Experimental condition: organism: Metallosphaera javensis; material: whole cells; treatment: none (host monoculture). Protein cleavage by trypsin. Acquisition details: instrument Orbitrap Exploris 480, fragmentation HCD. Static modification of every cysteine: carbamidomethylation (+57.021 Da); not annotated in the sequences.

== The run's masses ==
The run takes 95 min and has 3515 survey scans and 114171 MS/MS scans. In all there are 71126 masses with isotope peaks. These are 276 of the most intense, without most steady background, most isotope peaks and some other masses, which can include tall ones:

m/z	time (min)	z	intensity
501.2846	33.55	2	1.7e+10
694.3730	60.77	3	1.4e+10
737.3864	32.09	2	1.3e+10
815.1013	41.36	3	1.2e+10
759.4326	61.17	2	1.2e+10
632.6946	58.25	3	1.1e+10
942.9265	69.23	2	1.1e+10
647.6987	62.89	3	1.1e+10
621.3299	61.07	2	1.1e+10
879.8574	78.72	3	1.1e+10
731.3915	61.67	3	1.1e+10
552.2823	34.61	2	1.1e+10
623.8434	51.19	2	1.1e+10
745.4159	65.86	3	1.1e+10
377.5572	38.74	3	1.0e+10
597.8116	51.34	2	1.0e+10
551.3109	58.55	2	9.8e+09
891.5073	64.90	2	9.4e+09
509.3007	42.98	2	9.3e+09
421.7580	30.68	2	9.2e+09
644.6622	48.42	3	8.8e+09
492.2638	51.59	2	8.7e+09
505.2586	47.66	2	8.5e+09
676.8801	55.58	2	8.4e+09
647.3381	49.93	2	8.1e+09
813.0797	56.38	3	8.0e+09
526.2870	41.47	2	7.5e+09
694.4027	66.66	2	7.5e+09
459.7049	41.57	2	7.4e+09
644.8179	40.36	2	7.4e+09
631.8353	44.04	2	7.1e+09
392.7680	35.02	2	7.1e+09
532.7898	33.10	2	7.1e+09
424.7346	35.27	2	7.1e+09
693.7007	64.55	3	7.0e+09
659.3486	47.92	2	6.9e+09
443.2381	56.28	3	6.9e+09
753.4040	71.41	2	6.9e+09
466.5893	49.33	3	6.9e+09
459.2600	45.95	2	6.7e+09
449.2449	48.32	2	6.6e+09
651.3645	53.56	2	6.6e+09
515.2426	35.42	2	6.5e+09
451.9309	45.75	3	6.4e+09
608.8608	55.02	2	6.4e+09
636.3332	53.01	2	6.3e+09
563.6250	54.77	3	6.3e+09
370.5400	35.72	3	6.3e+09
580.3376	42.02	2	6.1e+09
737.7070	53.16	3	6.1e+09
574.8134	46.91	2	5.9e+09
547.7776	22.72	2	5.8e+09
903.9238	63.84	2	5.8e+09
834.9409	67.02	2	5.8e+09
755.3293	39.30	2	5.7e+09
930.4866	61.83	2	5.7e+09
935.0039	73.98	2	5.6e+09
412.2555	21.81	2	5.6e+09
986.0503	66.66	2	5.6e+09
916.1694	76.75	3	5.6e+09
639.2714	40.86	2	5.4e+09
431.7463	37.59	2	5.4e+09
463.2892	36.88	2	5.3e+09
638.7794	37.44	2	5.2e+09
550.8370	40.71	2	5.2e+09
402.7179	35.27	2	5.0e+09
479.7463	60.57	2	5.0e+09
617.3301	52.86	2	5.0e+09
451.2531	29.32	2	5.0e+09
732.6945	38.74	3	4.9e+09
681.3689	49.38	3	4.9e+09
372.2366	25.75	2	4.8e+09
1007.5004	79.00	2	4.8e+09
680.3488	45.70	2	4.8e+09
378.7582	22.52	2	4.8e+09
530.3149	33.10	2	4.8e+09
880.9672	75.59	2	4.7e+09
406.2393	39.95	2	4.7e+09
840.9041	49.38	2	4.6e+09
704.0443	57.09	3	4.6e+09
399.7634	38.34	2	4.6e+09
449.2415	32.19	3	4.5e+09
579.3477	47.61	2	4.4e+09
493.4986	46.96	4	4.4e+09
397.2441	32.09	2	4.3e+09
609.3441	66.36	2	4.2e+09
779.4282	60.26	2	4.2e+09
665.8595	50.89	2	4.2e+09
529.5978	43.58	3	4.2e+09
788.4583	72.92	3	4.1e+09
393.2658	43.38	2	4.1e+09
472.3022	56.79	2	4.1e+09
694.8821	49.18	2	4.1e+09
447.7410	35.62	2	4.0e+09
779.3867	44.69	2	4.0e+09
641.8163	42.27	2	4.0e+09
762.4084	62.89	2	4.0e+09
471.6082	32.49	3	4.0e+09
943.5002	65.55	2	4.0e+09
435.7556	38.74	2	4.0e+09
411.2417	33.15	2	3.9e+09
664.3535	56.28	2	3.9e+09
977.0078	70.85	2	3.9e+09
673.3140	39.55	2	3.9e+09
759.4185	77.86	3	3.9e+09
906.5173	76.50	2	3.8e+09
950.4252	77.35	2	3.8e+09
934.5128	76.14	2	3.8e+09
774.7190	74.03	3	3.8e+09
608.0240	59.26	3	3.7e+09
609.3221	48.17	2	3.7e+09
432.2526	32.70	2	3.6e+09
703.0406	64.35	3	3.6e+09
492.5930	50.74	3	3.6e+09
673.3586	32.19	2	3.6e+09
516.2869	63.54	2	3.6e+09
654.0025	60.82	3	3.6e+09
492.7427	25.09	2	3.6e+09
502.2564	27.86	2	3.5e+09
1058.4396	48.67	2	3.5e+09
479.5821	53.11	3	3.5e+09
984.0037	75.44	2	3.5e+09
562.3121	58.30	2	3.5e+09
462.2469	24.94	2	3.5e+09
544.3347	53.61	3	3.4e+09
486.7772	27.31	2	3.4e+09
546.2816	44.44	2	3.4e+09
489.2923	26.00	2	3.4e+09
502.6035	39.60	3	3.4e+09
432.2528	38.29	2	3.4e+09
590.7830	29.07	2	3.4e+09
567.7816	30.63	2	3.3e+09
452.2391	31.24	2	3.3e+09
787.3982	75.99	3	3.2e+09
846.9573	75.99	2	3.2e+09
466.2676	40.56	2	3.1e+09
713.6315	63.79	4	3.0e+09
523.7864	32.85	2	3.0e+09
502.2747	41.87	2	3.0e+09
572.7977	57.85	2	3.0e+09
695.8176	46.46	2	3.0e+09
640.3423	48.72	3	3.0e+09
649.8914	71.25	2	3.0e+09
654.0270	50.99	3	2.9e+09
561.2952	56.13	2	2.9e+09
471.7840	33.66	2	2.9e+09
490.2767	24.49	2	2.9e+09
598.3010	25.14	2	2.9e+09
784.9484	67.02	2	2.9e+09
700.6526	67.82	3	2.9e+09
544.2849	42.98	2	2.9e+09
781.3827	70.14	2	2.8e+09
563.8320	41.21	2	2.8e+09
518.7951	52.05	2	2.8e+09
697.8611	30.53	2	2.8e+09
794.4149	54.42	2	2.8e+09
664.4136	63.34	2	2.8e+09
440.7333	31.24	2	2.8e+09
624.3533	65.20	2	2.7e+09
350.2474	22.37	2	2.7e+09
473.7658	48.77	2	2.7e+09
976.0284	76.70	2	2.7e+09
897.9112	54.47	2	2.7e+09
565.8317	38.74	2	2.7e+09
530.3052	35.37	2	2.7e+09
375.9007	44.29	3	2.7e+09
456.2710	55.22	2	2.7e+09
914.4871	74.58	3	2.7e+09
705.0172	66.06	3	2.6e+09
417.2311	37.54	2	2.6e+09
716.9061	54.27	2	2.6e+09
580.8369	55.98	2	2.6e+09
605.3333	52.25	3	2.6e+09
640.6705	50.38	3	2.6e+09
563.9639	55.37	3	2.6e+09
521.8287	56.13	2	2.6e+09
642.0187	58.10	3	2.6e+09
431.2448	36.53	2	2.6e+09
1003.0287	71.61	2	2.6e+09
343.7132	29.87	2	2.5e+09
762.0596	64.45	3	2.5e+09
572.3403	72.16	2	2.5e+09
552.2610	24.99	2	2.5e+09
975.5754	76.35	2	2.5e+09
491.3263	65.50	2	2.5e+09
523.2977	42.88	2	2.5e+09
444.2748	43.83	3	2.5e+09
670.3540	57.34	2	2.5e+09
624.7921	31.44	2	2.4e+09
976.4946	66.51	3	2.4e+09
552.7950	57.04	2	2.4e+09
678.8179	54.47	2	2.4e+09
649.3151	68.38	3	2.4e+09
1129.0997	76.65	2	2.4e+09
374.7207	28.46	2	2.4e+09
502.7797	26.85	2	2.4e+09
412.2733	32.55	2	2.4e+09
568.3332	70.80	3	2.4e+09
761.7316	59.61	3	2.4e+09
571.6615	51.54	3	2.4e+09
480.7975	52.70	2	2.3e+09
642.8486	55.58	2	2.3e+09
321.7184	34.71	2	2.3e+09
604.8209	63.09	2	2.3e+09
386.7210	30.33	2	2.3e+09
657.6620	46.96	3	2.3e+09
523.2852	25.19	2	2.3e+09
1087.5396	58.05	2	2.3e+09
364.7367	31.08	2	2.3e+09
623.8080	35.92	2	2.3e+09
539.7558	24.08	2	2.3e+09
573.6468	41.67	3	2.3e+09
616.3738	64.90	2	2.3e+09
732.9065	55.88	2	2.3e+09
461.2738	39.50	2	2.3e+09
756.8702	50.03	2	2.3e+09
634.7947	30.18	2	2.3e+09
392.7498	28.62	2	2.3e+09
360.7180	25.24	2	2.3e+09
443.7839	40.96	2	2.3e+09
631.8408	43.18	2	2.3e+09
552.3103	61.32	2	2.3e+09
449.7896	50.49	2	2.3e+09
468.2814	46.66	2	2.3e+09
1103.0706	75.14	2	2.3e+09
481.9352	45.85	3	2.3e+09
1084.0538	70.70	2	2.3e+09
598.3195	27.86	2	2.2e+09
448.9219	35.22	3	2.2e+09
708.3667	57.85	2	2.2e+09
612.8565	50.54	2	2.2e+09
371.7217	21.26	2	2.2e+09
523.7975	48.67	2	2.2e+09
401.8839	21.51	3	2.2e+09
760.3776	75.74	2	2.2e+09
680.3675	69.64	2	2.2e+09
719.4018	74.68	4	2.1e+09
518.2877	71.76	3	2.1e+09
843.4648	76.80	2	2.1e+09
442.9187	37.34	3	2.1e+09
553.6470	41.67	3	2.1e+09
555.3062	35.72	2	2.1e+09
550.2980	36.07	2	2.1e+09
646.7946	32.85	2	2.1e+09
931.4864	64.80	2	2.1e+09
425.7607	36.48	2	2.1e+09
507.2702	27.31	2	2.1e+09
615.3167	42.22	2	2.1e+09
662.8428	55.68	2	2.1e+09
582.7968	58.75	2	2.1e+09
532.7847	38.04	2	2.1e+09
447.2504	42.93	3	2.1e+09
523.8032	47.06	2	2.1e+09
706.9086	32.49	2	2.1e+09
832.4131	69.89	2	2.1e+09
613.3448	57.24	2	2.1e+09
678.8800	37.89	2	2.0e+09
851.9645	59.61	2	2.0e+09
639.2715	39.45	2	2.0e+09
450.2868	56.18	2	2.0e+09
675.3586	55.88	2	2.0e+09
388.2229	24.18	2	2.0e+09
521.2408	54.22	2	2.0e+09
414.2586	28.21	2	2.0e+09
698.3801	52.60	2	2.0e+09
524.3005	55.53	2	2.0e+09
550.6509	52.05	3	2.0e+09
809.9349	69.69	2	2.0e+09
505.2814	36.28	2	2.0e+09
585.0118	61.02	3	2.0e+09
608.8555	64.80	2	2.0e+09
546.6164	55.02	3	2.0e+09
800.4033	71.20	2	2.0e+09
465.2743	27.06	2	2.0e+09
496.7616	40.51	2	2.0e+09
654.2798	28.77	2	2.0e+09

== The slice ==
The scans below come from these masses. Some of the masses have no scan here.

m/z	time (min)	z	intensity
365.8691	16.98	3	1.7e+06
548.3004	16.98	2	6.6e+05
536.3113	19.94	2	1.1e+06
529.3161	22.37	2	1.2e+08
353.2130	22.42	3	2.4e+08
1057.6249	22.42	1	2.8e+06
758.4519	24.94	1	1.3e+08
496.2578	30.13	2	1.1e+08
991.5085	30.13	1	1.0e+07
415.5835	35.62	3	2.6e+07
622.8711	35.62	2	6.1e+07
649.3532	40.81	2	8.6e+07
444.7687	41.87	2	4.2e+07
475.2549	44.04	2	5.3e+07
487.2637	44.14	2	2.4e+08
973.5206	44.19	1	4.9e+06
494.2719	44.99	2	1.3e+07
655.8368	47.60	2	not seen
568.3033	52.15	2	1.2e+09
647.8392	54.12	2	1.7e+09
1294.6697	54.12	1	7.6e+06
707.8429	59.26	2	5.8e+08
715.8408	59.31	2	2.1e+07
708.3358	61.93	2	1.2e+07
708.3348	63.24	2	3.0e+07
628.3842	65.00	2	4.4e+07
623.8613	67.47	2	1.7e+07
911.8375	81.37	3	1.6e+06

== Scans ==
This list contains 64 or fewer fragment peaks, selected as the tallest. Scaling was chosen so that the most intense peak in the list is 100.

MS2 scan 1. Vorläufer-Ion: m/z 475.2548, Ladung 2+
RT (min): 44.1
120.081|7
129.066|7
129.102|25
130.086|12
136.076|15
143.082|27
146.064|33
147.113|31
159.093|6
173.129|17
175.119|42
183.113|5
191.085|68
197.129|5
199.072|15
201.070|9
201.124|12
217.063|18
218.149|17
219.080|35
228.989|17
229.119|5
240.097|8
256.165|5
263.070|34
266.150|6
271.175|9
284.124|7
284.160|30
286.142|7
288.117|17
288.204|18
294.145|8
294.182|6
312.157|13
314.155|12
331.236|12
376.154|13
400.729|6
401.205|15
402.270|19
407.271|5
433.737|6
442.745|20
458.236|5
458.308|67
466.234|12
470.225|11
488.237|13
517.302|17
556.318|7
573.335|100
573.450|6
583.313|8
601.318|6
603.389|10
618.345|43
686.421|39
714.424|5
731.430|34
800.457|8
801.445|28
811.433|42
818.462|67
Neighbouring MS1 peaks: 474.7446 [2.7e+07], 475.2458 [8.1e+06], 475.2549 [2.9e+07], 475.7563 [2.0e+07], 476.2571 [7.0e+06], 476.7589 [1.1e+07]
ID: MSLTDALAK (near certain, 99%)
Marked peaks: a2 191.085, y8 818.462, y6 618.345, b2 219.080, y7 731.430, y1 147.113, y1-H2O 129.102, y4 402.270, TDA internal 288.117, y2 218.149, y5 517.302, LTDA internal 401.205, b3-H2O 314.155, y1-NH3 130.086, y3 331.236, y2-NH3 201.124, b2-H2O 201.070, y8-H2O 800.457, y6-NH3 601.318, y8-H2O++ 400.729, ALA internal 256.165

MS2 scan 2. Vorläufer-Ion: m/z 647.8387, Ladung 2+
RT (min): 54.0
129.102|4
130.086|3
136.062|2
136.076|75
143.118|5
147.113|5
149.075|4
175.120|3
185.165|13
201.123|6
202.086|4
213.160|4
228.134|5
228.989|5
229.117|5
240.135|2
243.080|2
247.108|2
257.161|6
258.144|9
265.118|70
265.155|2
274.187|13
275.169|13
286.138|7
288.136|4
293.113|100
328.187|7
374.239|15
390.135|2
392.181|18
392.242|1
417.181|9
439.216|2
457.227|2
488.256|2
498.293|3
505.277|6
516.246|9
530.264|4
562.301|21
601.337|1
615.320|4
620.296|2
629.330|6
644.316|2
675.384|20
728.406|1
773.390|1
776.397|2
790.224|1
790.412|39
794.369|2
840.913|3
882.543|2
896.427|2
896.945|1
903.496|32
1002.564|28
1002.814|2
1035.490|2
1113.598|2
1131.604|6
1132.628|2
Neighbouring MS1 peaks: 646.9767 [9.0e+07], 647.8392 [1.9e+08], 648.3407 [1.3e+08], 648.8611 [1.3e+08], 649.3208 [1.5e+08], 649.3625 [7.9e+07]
ID: YEVIDIGMVQK (near certain, 99%)
Marked peaks: b2 293.113, Imm-Y 136.076, a2 265.118, y8 903.496, y9 1002.564, y5 562.301, y6 675.384, b3 392.181, y3 374.239, VI-CO internal 185.165, y2 275.169, DIGM internal 417.181, y2-NH3 258.144, VID internal 328.187, DIG internal 286.138, y2-H2O 257.161, y4 505.277, EV-CO internal 201.123, y10 1131.604, VQ internal 228.134, EV internal 229.117, y1 147.113, VI internal 213.160, GMV internal 288.136, y1-H2O 129.102, y1-NH3 130.086, b5 620.296, y4-NH3 488.256, y10-H2O 1113.598, EVID internal 457.227, y7-NH3 773.390

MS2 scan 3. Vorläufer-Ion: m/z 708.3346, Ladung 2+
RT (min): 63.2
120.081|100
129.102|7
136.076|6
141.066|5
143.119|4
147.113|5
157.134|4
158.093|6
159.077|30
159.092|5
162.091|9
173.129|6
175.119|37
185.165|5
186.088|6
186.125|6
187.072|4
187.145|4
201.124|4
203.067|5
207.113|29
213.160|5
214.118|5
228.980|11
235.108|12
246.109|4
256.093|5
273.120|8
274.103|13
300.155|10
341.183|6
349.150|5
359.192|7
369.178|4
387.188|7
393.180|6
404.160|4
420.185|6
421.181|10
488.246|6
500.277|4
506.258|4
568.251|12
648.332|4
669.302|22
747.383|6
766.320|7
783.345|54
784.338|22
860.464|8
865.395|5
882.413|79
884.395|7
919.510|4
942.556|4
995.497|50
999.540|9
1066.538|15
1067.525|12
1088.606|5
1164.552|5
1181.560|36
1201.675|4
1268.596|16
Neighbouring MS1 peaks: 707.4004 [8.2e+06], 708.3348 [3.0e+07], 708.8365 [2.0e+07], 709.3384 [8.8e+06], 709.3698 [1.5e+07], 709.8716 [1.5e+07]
ID: FSN[Deamidated]AIVNTFMDR (very likely, 95%)
Marked peaks: Imm-F 120.081, y7 882.413, y6 783.345, y1 175.119, y10 1181.560, N[Deamidated]A-CO internal 159.077, a2 207.113, y5 669.302, y11 1268.596, y9 1066.538, SN[Deamidated]A internal 274.103, y4 568.251, b2 235.108, y3 421.181, N[Deamidated]AI internal 300.155, y2-NH3 273.120, y6-NH3 766.320, SN[Deamidated]AI internal 387.188, VN-CO internal 186.125, y1-NH3 158.093, IV-CO internal 185.165, y7-NH3 865.395, VN internal 214.118, SN[Deamidated]A-H2O internal 256.093, IV internal 213.160, SN[Deamidated] internal 203.067, N[Deamidated]A internal 187.072, y3-NH3 404.160

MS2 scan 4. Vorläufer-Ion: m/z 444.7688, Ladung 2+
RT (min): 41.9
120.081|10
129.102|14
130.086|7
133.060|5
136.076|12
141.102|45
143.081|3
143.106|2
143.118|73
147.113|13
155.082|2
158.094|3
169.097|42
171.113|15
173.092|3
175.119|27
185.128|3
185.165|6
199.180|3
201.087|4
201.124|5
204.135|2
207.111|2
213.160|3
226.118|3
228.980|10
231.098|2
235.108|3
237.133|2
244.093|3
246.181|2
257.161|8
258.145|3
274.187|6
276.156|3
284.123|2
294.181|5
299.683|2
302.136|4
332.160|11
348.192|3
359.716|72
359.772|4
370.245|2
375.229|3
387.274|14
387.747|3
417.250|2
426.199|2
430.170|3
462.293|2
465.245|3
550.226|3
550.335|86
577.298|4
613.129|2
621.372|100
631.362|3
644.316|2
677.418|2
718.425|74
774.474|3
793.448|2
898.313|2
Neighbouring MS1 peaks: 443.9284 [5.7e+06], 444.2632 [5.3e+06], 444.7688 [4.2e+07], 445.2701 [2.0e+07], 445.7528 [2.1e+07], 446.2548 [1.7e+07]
ID: GLPAYLVR (very likely, 95%)
Marked peaks: y5 621.372, y4 550.335, y6 718.425, a2 143.118, y6++ 359.716, PA-CO internal 141.102, PA internal 169.097, y1 175.119, b2 171.113, y3 387.274, Imm-Y 136.076, PAY internal 332.160, y2-NH3 257.161, y2 274.187, LV-CO internal 185.165, AY internal 235.108, y1-NH3 158.094, LV internal 213.160, AYL internal 348.192, y3-NH3 370.245, AY-CO internal 207.111

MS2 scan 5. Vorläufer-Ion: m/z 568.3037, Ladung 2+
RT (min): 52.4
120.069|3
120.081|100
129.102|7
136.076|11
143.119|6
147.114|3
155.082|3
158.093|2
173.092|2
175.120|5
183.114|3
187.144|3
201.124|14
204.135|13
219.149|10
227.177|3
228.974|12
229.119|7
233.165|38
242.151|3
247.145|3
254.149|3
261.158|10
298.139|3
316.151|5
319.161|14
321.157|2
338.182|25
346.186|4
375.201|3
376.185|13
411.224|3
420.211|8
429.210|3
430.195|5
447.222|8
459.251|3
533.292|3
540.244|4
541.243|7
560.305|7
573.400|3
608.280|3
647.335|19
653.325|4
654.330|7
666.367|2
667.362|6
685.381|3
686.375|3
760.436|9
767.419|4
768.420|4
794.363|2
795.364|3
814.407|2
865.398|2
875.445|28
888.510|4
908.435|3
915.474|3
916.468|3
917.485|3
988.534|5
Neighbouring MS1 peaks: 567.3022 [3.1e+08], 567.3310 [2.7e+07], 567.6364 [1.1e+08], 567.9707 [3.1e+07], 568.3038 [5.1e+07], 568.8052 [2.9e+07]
ID: no confident match

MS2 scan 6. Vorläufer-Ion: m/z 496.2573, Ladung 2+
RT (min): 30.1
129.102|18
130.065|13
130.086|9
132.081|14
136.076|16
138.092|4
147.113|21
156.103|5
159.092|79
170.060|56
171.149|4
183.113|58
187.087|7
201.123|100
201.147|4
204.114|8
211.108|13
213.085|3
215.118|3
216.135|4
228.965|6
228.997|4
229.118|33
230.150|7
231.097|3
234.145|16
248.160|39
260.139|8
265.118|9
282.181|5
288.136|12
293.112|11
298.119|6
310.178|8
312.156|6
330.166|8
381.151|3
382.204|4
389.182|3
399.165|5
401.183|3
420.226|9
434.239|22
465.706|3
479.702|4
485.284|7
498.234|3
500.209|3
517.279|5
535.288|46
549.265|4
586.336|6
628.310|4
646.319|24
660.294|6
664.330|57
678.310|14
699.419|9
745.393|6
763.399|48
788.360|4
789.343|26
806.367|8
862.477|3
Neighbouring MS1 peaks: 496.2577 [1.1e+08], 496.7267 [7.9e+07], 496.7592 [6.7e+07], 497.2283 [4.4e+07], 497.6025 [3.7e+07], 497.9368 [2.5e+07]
ID: EVVETWTK (near certain, 99%)
Marked peaks: a2 201.123, Imm-W 159.092, y5 664.330, y6 763.399, y4 535.288, y2 248.160, b2 229.118, y5-H2O 646.319, y3 434.239, y1 147.113, y1-H2O 129.102, b2-H2O 211.108, TW internal 288.136, y1-NH3 130.086, TW-CO internal 260.139, VET internal 330.166, b3-H2O 310.178, y2-H2O 230.150, y6-H2O 745.393, VET-H2O internal 312.156, y4-H2O 517.279, y6++ 382.204, ET internal 231.097, ET-H2O internal 213.085, TWT internal 389.182
Likely interfering peptide: WQEEWSK, charge 2, m/z 496.73; its peaks: y2 234.145, y3 420.226, y4 549.265, y5 678.310, y6 806.367

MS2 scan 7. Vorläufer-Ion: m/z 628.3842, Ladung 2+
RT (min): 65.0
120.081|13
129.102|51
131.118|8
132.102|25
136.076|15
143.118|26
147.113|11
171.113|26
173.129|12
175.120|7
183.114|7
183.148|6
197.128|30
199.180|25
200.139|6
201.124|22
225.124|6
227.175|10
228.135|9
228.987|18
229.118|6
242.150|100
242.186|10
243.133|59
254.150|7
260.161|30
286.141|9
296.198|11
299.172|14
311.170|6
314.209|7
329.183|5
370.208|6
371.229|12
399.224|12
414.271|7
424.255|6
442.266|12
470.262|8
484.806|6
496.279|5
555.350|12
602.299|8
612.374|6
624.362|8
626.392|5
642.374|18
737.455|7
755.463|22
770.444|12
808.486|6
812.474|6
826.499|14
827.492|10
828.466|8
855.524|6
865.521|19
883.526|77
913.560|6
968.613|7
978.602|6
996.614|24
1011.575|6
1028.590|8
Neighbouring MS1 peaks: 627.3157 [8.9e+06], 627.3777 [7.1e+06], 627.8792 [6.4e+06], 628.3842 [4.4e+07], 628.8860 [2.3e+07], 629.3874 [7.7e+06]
ID: IKELASLAGLQI (near certain, 98%)
Marked peaks: y2-H2O 242.150, b9 883.526, y2-NH3 243.133, y2 260.161, y1 132.102, b10 996.614, b7 755.463, b9-H2O 865.521, b6 642.374, b8 826.499, GLQ internal 299.172, b5 555.350, b9++ 442.266, b3 371.229, b2 242.186, a10 968.613, b7-H2O 737.455, AGLQ internal 370.208, b10-H2O 978.602, a9 855.524, b8-H2O 808.486, SLAG internal 329.183

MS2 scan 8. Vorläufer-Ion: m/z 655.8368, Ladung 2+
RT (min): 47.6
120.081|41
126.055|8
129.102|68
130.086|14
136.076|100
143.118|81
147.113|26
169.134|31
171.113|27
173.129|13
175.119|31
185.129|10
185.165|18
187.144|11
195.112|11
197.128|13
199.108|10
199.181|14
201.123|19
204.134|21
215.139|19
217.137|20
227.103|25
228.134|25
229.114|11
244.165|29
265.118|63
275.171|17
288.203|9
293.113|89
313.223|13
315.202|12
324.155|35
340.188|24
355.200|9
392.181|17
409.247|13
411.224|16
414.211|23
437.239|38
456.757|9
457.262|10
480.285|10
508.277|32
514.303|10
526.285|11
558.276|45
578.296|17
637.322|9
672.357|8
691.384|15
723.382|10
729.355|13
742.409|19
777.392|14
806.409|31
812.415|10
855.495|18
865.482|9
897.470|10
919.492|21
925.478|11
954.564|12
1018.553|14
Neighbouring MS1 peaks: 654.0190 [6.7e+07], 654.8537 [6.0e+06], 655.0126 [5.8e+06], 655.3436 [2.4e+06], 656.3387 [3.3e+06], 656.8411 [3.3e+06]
Relative to scan 2, the neutral mass is about 16.00 Da heavier. Shared peaks include scan 2's b2, b3, y1 and y2. Moved by the same mass: that scan's y5 to 578.296, y6 to 691.384, y8 to 919.492, y9 to 1018.553.
ID: YEVIDIGM[Oxidation]VQK (near certain, 99%)
Marked peaks: Imm-Y 136.076, b2 293.113, y1-H2O 129.102, a2 265.118, y7 806.409, y1 147.113, y8 919.492, y7-CH4SO 742.409, y8-CH4SO 855.495, b3 392.181, y2 275.171, y5 578.296, y6 691.384, y9 1018.553, y1-NH3 130.086, y9-CH4SO 954.564

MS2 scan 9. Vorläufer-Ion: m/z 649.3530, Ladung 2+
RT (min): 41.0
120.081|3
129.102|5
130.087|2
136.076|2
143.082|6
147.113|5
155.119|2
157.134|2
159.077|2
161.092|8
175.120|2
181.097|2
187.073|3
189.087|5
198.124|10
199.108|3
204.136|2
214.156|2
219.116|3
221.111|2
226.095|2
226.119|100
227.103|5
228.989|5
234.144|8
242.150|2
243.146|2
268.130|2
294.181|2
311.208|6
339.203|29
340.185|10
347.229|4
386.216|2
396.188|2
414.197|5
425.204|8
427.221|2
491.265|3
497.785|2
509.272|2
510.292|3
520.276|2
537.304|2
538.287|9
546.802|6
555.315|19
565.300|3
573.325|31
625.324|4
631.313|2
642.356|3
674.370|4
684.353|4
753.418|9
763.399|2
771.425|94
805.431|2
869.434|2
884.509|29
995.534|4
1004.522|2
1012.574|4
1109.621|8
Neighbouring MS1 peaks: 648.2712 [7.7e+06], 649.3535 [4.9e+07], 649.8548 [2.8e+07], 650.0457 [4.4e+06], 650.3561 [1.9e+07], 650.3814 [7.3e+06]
ID: STPQIPTPEISK (near certain, 99%)
Marked peaks: PQ internal 226.119, y7 771.425, y5 573.325, y8 884.509, PQI internal 339.203, y10++ 555.315, PQ-CO internal 198.124, PEI internal 340.185, y7-H2O 753.418, PTPEI internal 538.287, y10 1109.621, y2 234.144, PTPE internal 425.204, a2 161.092, y10-NH3++ 546.802, b2 189.087, PE internal 227.103, y1 147.113, y1-H2O 129.102, b4 414.197, y9 1012.574, y9-NH3 995.534, y6 674.370, y3 347.229, PTPEIS internal 625.324, TP internal 199.108, PQIPT internal 537.304, y1-NH3 130.087, y7++ 386.216, QI-CO internal 214.156, y9-H2O++ 497.785, QI internal 242.150, PEIS internal 427.221, b3-H2O 268.130, b5-H2O 509.272, TP-H2O internal 181.097, b4-H2O 396.188

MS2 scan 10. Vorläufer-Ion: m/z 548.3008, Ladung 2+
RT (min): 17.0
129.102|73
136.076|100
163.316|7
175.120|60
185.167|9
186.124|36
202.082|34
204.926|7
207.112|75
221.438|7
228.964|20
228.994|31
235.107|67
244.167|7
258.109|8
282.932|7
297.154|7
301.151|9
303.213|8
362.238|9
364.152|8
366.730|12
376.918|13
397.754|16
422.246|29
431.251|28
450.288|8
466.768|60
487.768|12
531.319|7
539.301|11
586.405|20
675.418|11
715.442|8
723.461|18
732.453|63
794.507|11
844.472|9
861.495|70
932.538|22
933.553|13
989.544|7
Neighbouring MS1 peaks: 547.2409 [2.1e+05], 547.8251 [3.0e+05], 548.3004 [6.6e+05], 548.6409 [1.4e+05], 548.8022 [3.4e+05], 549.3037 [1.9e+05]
ID: YAEGKPFKR (near certain, 99%)
Marked peaks: Imm-Y 136.076, a2 207.112, y7 861.495, b2 235.107, y6 732.453, y1 175.120, y8++ 466.768, GK internal 186.124, y7-H2O++ 422.246, y7++ 431.251, y8 932.538, y6++ 366.730, prec-H2O++ 539.301, y5 675.418, y7-NH3 844.472, AEG internal 258.109, b3 364.152, y3 450.288, y2 303.213

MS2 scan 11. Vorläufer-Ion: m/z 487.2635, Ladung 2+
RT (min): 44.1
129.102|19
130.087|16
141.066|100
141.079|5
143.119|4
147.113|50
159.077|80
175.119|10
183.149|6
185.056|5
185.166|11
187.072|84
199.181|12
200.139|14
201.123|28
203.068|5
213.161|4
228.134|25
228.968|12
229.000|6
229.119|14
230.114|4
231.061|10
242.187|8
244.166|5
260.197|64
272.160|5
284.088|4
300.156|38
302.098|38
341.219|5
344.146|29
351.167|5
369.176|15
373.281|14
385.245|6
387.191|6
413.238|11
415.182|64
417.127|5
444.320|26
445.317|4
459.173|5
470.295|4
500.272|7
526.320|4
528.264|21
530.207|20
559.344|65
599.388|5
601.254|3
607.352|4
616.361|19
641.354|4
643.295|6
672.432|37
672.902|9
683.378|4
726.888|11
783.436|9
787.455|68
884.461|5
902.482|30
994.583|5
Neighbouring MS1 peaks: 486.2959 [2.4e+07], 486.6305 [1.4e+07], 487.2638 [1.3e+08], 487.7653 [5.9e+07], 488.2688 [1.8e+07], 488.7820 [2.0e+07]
ID: ADDIDAIIK (near certain, 99%)
Marked peaks: b2 187.072, a2 159.077, y7 787.455, y5 559.344, b4 415.182, y2 260.197, y1 147.113, b3 302.098, IDA internal 300.156, y6 672.432, y8 902.482, DDI internal 344.146, DI-CO internal 201.123, y4 444.320, b5 530.207, y1-H2O 129.102, y1-NH3 130.087, y3 373.281, DI internal 229.119, IDAI internal 413.238, DD internal 231.061, y2-H2O 242.187, DDID internal 459.173, DD-CO internal 203.068, b3-H2O 284.088

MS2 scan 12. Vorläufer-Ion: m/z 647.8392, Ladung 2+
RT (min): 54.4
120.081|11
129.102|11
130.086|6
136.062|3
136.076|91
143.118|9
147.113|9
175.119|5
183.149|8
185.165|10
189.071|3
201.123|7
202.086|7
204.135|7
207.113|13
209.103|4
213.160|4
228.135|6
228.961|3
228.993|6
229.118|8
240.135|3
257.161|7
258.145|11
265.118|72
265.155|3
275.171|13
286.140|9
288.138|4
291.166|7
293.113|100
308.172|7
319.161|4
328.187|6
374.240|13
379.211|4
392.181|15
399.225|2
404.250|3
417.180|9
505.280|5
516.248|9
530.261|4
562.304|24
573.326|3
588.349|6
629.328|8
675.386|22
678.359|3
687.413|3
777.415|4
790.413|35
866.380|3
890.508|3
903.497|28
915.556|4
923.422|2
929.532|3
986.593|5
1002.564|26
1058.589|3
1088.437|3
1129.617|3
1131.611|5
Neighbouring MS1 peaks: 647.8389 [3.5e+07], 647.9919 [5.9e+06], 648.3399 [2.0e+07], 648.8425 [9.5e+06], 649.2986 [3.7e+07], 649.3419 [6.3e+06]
The same precursor as scan 2 and at about the same time. Recurring here: that scan's y2, y3, y4, y5, y6, y8, y9 and y10.
ID: YEVIDIGMVQK (near certain, 99%)
Marked peaks: b2 293.113, Imm-Y 136.076, a2 265.118, y8 903.497, y9 1002.564, y5 562.304, y6 675.386, b3 392.181, y2 275.171, y3 374.240, y1-H2O 129.102, y2-NH3 258.145, VI-CO internal 185.165, y1 147.113, DIGM internal 417.180, DIG internal 286.140, EV internal 229.118, EV-CO internal 201.123, y2-H2O 257.161, VQ internal 228.135, VID internal 328.187, y1-NH3 130.086, y10 1131.611, y4 505.280, GMV internal 288.138, VI internal 213.160, GM internal 189.071, IDIG internal 399.225

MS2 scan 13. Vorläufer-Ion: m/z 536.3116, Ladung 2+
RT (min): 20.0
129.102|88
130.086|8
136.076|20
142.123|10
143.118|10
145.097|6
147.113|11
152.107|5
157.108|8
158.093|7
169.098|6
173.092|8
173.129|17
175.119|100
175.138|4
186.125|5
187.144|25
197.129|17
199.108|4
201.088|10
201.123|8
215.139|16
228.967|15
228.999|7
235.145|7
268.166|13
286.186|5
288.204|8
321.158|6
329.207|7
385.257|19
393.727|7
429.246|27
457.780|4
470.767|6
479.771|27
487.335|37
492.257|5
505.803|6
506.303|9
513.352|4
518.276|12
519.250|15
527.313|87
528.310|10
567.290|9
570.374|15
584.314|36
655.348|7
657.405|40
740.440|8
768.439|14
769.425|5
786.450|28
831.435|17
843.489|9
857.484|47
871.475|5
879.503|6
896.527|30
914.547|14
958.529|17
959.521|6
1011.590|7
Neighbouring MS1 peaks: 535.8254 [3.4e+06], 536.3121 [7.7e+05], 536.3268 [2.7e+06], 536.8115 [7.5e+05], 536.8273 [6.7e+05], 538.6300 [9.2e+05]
ID: LTAESGKPIR (near certain, 99%)
Marked peaks: y1 175.119, prec-H2O++ 527.313, y8 857.484, y6 657.405, y7 786.450, y8++ 429.246, y9++ 479.771, a2 187.144, y3 385.257, b2-H2O 197.129, y9 958.529, b2 215.139, y5 570.374, y7-H2O 768.439, b3-H2O 268.166, AE internal 201.088, TA internal 173.092, y1-H2O 157.108, y2 288.204, y6++ 329.207, y1-NH3 158.093, y7++ 393.727, y9-H2O++ 470.767, b9-H2O 879.503, TA-CO internal 145.097, GK internal 186.125, y7-NH3 769.425, y4 513.352

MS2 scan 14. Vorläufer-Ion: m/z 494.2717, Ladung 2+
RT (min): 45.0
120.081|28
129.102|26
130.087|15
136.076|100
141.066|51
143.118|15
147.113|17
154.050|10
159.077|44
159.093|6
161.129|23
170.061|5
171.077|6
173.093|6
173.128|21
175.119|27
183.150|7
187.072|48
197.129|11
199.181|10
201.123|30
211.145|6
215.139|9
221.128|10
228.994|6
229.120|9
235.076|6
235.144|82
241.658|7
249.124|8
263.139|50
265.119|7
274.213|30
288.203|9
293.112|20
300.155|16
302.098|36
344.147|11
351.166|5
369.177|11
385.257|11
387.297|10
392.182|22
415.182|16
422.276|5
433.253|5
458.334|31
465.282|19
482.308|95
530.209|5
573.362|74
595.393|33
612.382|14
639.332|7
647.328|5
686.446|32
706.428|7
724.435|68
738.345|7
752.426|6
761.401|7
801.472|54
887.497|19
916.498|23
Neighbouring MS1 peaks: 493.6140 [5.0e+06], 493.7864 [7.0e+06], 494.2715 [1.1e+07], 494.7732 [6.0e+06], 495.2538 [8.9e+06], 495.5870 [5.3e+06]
ID: no reliable match

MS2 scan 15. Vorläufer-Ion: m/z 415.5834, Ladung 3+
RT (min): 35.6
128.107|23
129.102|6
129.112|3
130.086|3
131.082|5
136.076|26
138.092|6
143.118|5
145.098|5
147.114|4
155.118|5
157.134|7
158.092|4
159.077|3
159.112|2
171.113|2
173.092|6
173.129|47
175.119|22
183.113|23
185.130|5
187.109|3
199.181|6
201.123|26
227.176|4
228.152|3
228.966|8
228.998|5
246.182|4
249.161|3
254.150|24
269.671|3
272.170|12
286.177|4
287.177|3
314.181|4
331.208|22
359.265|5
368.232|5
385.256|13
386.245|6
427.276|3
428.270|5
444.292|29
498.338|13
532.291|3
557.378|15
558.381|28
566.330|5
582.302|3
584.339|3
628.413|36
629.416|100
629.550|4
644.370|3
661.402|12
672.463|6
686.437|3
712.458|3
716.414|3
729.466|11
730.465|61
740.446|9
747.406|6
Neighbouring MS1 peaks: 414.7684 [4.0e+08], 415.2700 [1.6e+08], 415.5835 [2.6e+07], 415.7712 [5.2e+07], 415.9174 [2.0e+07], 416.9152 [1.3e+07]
ID: KGISPTYIIPR (near certain, 99%)
Marked peaks: Imm-Y 136.076, y1 175.119, y5++ 331.208, y4 498.338, y3 385.256, y2 272.170, y5 661.402, b4 386.245, b7 747.406, b4-H2O 368.232, b6-H2O 566.330, y1-NH3 158.092, b6 584.339, Imm-R 129.112, y5-NH3 644.370

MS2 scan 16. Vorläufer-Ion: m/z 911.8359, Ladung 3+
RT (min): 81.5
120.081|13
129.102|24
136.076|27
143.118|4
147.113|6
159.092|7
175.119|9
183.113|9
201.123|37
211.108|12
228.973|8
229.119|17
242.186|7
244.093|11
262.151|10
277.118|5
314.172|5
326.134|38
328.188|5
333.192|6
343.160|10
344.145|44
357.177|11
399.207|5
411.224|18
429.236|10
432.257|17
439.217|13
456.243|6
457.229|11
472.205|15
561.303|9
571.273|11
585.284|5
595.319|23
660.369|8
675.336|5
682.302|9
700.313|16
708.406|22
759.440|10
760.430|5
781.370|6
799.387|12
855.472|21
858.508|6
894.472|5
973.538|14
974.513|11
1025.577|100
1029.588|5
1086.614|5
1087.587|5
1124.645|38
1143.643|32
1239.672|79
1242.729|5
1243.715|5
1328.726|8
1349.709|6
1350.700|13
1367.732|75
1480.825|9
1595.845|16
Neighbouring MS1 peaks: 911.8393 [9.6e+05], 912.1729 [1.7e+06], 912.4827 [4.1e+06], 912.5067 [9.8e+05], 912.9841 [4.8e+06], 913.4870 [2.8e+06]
ID: unknown

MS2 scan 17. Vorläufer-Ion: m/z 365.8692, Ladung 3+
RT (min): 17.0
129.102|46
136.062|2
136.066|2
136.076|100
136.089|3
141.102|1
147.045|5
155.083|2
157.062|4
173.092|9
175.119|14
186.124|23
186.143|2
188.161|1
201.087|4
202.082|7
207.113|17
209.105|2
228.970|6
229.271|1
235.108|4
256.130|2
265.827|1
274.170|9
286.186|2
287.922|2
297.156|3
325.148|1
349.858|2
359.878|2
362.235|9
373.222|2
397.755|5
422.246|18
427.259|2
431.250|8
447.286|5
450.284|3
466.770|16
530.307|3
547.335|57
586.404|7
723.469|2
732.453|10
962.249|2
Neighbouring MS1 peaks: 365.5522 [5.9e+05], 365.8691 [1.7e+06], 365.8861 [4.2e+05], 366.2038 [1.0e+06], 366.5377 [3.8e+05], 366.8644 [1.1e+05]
The same neutral mass as scan 10, at another charge and at about the same time. Shared peaks include scan 10's b2, y1, y3, y6, y7++ and y8++.
ID: YAEGKPFKR (near certain, 99%)
Marked peaks: Imm-Y 136.076, y4 547.335, GK internal 186.124, y7-H2O++ 422.246, a2 207.113, y8++ 466.770, y1 175.119, y6 732.453, y4++ 274.170, AE-CO internal 173.092, y7++ 431.250, b2 235.108, AE internal 201.087, y3 450.284, y4-NH3 530.307, KPF internal 373.222, y2-NH3 286.186

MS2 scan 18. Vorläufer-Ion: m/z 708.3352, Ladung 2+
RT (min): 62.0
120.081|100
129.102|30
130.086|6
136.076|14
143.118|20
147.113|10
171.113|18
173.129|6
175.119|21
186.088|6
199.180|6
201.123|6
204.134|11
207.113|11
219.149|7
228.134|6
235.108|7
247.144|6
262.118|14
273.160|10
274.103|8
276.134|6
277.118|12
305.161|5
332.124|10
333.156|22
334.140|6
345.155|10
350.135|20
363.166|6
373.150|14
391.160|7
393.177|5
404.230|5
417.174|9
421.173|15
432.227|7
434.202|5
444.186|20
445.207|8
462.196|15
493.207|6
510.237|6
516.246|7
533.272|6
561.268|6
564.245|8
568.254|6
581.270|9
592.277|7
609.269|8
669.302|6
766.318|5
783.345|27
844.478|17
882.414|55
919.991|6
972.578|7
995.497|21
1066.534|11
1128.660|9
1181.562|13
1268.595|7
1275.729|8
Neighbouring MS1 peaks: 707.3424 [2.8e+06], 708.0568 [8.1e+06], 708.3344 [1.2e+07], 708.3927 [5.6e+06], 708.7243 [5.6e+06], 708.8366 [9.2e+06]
The same precursor as scan 3. The peaks in common include that scan's y1, y4, y5, y6, y7, y9, y10 and y11.
ID: FSN[Deamidated]AIVNTFMDR (near certain, 99%)
Marked peaks: Imm-F 120.081, y7 882.414, y6 783.345, y1 175.119, b3 350.135, b4 421.173, y10 1181.562, a2 207.113, y9 1066.534, NTF-H2O internal 345.155, b3-H2O 332.124, SN[Deamidated]A internal 274.103, b5-H2O 516.246, y11 1268.595, b2 235.108, NTF internal 363.166, y5 669.302, y4 568.254, a4 393.177, y6-NH3 766.318

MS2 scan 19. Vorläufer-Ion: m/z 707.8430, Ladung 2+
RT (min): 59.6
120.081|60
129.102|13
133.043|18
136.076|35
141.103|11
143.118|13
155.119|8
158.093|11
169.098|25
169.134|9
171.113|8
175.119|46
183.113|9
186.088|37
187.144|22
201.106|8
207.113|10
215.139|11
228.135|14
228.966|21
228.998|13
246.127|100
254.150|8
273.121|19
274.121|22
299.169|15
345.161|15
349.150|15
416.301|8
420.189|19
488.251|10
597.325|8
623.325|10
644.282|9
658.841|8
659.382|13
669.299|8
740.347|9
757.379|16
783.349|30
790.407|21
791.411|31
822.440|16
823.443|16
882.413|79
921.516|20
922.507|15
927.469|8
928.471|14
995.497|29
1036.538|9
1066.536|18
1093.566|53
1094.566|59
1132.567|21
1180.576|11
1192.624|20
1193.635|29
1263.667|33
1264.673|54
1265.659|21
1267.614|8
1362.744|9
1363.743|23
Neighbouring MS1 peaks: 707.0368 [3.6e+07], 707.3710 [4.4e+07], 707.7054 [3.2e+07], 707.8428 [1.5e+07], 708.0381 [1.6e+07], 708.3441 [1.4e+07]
Against scan 3, this peptide measures about 0.98 Da lighter. Shared peaks include scan 3's y1, y5, y6, y7 and y9. Moved by the same mass: that scan's y10 to 1180.576, y11 to 1267.614.
ID: FSNAIVNTFMDR (near certain, 99%)
Marked peaks: y7 882.413, Imm-F 120.081, y1 175.119, y6 783.349, y8 995.497, y2-NH3 273.121, b4 420.189, y9 1066.536, b3 349.150, NAI internal 299.169, y1-NH3 158.093, y10 1180.576, a2 207.113, y11 1267.614, y5 669.299

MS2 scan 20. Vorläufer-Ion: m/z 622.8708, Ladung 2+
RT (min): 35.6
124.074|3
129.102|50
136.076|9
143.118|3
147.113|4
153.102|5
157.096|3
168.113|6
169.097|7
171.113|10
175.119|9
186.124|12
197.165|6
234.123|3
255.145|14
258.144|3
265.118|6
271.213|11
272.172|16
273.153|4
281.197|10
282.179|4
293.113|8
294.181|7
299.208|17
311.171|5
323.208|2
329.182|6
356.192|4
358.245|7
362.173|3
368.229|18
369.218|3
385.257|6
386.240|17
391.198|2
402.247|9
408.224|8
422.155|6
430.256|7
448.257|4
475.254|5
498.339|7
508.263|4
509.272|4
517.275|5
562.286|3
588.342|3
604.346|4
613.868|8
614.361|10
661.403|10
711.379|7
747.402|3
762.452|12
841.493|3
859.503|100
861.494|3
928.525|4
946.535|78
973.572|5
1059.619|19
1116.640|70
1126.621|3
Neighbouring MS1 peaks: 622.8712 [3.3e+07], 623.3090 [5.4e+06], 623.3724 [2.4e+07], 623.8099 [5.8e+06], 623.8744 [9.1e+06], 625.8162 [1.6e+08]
The same neutral mass as scan 15, at another charge and at about the same time. Recurring here: scan 15's b4, b7, y1, y2, y3, y4 and y5.
ID: KGISPTYIIPR (near certain, 99%)
Marked peaks: y7 859.503, y8 946.535, y10 1116.640, y9 1059.619, b4-H2O 368.229, b3 299.208, b4 386.240, y2 272.172, y2-NH3 255.145, y6 762.452, b2 186.124, a3 271.213, prec-NH3++ 614.361, y5 661.403, b3-H2O 281.197, GI internal 171.113, y1 175.119, Imm-Y 136.076, prec-H2O++ 613.868, y7++ 430.256, y4 498.339, b2-NH3 169.097, a4 358.245, TY internal 265.118, y3 385.257, b2-H2O 168.113, b9 973.572, PTYI internal 475.254, b3-NH3 282.179, y8-H2O 928.525, GI-CO internal 143.118, GIS internal 258.144, b7 747.402, PTYII internal 588.342, PTY internal 362.173, y7-H2O 841.493

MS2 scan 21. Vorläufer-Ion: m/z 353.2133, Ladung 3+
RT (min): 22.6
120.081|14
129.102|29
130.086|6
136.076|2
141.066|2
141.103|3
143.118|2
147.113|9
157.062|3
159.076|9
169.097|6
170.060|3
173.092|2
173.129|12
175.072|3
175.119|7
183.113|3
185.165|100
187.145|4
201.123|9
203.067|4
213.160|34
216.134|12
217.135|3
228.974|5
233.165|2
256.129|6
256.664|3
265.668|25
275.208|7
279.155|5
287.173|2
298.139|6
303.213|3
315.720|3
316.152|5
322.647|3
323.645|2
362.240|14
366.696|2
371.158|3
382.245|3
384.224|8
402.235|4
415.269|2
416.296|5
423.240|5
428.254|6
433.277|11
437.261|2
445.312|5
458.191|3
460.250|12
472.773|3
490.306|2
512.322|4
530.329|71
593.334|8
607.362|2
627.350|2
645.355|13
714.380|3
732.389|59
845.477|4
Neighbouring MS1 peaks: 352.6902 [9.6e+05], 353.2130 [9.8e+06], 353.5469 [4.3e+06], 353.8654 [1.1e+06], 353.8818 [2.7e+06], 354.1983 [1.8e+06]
ID: IVISDPASKK (near certain, 99%)
Marked peaks: a2 185.165, y5 530.329, y7 732.389, b2 213.160, y1-H2O 129.102, y5++ 265.668, y3 362.240, y6 645.355, IS-CO internal 173.129, SK internal 216.134, y4 433.277, y1 147.113, AS internal 159.076, IS internal 201.123, PASK internal 384.224, y2 275.208, ISD-H2O internal 298.139, y1-NH3 130.086, PAS internal 256.129, PA internal 169.097, y8++ 423.240, ISD internal 316.152, y5-H2O 512.322, SD internal 203.067, y8 845.477, PA-CO internal 141.103, SDPA internal 371.158, y7-H2O 714.380, y5-H2O++ 256.664, SD-CO internal 175.072, IS-H2O internal 183.113, y9++ 472.773, ASK internal 287.173, y4-H2O 415.269, y7++ 366.696, AS-H2O internal 141.066, y6-H2O 627.350

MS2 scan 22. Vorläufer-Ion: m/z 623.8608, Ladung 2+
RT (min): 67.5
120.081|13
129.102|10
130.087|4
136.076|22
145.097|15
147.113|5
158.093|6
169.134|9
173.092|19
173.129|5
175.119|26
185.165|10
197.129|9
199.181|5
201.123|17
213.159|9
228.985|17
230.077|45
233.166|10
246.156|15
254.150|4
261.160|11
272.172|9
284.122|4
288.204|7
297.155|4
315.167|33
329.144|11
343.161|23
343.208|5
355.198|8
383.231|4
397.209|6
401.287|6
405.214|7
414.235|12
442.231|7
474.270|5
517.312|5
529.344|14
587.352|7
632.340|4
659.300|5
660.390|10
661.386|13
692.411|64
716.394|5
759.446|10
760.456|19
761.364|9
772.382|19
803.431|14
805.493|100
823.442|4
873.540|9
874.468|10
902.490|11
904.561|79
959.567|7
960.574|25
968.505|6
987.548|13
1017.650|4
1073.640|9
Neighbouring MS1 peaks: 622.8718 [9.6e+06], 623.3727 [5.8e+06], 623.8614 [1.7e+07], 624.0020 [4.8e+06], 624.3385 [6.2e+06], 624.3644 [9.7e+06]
ID: GGDIVLYQLLR (near certain, 99%)
Marked peaks: y6 805.493, y7 904.561, y5 692.411, b3 230.077, a4 315.167, y1 175.119, b4 343.161, Imm-Y 136.076, y4 529.344, a5 414.235, IV-CO internal 185.165, IV internal 213.159, y2 288.204, LYQ internal 405.214, b5 442.231, y1-NH3 158.093, y3 401.287, y8 1017.650
Likely interfering peptide: KAGDETGLPVVSEILDAR, charge 3, m/z 624.00; its peaks: y2 246.156, y4 474.270, y5 587.352, b7 659.300, y6 716.394, b8 772.382, y7 803.431, y8 902.490, b10 968.505

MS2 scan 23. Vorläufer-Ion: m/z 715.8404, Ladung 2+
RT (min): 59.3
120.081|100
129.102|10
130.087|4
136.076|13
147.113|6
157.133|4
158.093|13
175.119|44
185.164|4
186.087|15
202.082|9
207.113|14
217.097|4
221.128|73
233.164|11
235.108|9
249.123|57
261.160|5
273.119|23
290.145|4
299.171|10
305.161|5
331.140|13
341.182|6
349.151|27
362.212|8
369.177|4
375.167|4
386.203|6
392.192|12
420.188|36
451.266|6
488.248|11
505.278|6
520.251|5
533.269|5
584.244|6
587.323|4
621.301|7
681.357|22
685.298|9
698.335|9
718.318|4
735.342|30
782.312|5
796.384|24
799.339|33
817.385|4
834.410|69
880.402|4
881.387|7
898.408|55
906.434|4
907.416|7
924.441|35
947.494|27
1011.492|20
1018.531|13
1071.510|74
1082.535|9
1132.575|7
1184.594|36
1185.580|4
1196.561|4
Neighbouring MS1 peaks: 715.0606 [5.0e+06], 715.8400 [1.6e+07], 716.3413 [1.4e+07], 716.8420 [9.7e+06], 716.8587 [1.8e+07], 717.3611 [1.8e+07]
Relative to scan 19, this peptide measures about 15.99 Da heavier. Recurring here: scan 19's b3, b4 and y1. Shifted by that mass: scan 19's y5 to 685.298, y6 to 799.339, y7 to 898.408, y8 to 1011.492, y9 to 1082.535.
ID: FSNAIVNTFM[Oxidation]DR (near certain, 99%)
Marked peaks: Imm-F 120.081, y7-CH4SO 834.410, y7 898.408, y1 175.119, b4 420.188, y6 799.339, y6-CH4SO 735.342, y8-CH4SO 947.494, b3 349.151, y2-NH3 273.119, y8 1011.492, a2 207.113, y9-CH4SO 1018.531, y1-NH3 158.093, b3-H2O 331.140, a4 392.192, NAI internal 299.171, y5 685.298, b2 235.108, y9 1082.535, y7-NH3 881.387, y5-CH4SO 621.301, y10-CH4SO 1132.575, y4 584.244, a5 505.278, SNAI internal 386.203, y6-NH3 782.312, b5 533.269, y4-CH4SO 520.251, y7-H2O 880.402, y2 290.145, y10 1196.561, b2-H2O 217.097

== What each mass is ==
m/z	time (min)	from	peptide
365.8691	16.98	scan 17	YAEGKPFKR
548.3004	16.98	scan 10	YAEGKPFKR
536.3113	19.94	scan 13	LTAESGKPIR
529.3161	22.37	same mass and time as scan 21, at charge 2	IVISDPASKK
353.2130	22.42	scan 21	IVISDPASKK
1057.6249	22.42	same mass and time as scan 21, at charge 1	IVISDPASKK
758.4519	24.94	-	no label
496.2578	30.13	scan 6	EVVETWTK
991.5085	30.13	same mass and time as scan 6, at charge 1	EVVETWTK
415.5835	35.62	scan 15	KGISPTYIIPR
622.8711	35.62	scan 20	KGISPTYIIPR
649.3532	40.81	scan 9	STPQIPTPEISK
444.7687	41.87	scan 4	GLPAYLVR
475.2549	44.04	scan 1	MSLTDALAK
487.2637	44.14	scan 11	ADDIDAIIK
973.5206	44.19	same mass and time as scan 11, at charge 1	ADDIDAIIK
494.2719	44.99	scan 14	no label
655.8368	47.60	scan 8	YEVIDIGM[Oxidation]VQK
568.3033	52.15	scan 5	no label
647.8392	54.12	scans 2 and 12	YEVIDIGMVQK
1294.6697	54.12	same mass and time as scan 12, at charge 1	YEVIDIGMVQK
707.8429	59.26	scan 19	FSNAIVNTFMDR
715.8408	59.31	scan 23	FSNAIVNTFM[Oxidation]DR
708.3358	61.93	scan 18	FSN[Deamidated]AIVNTFMDR
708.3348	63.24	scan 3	FSN[Deamidated]AIVNTFMDR
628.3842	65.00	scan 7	IKELASLAGLQI
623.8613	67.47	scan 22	GGDIVLYQLLR
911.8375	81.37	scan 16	no label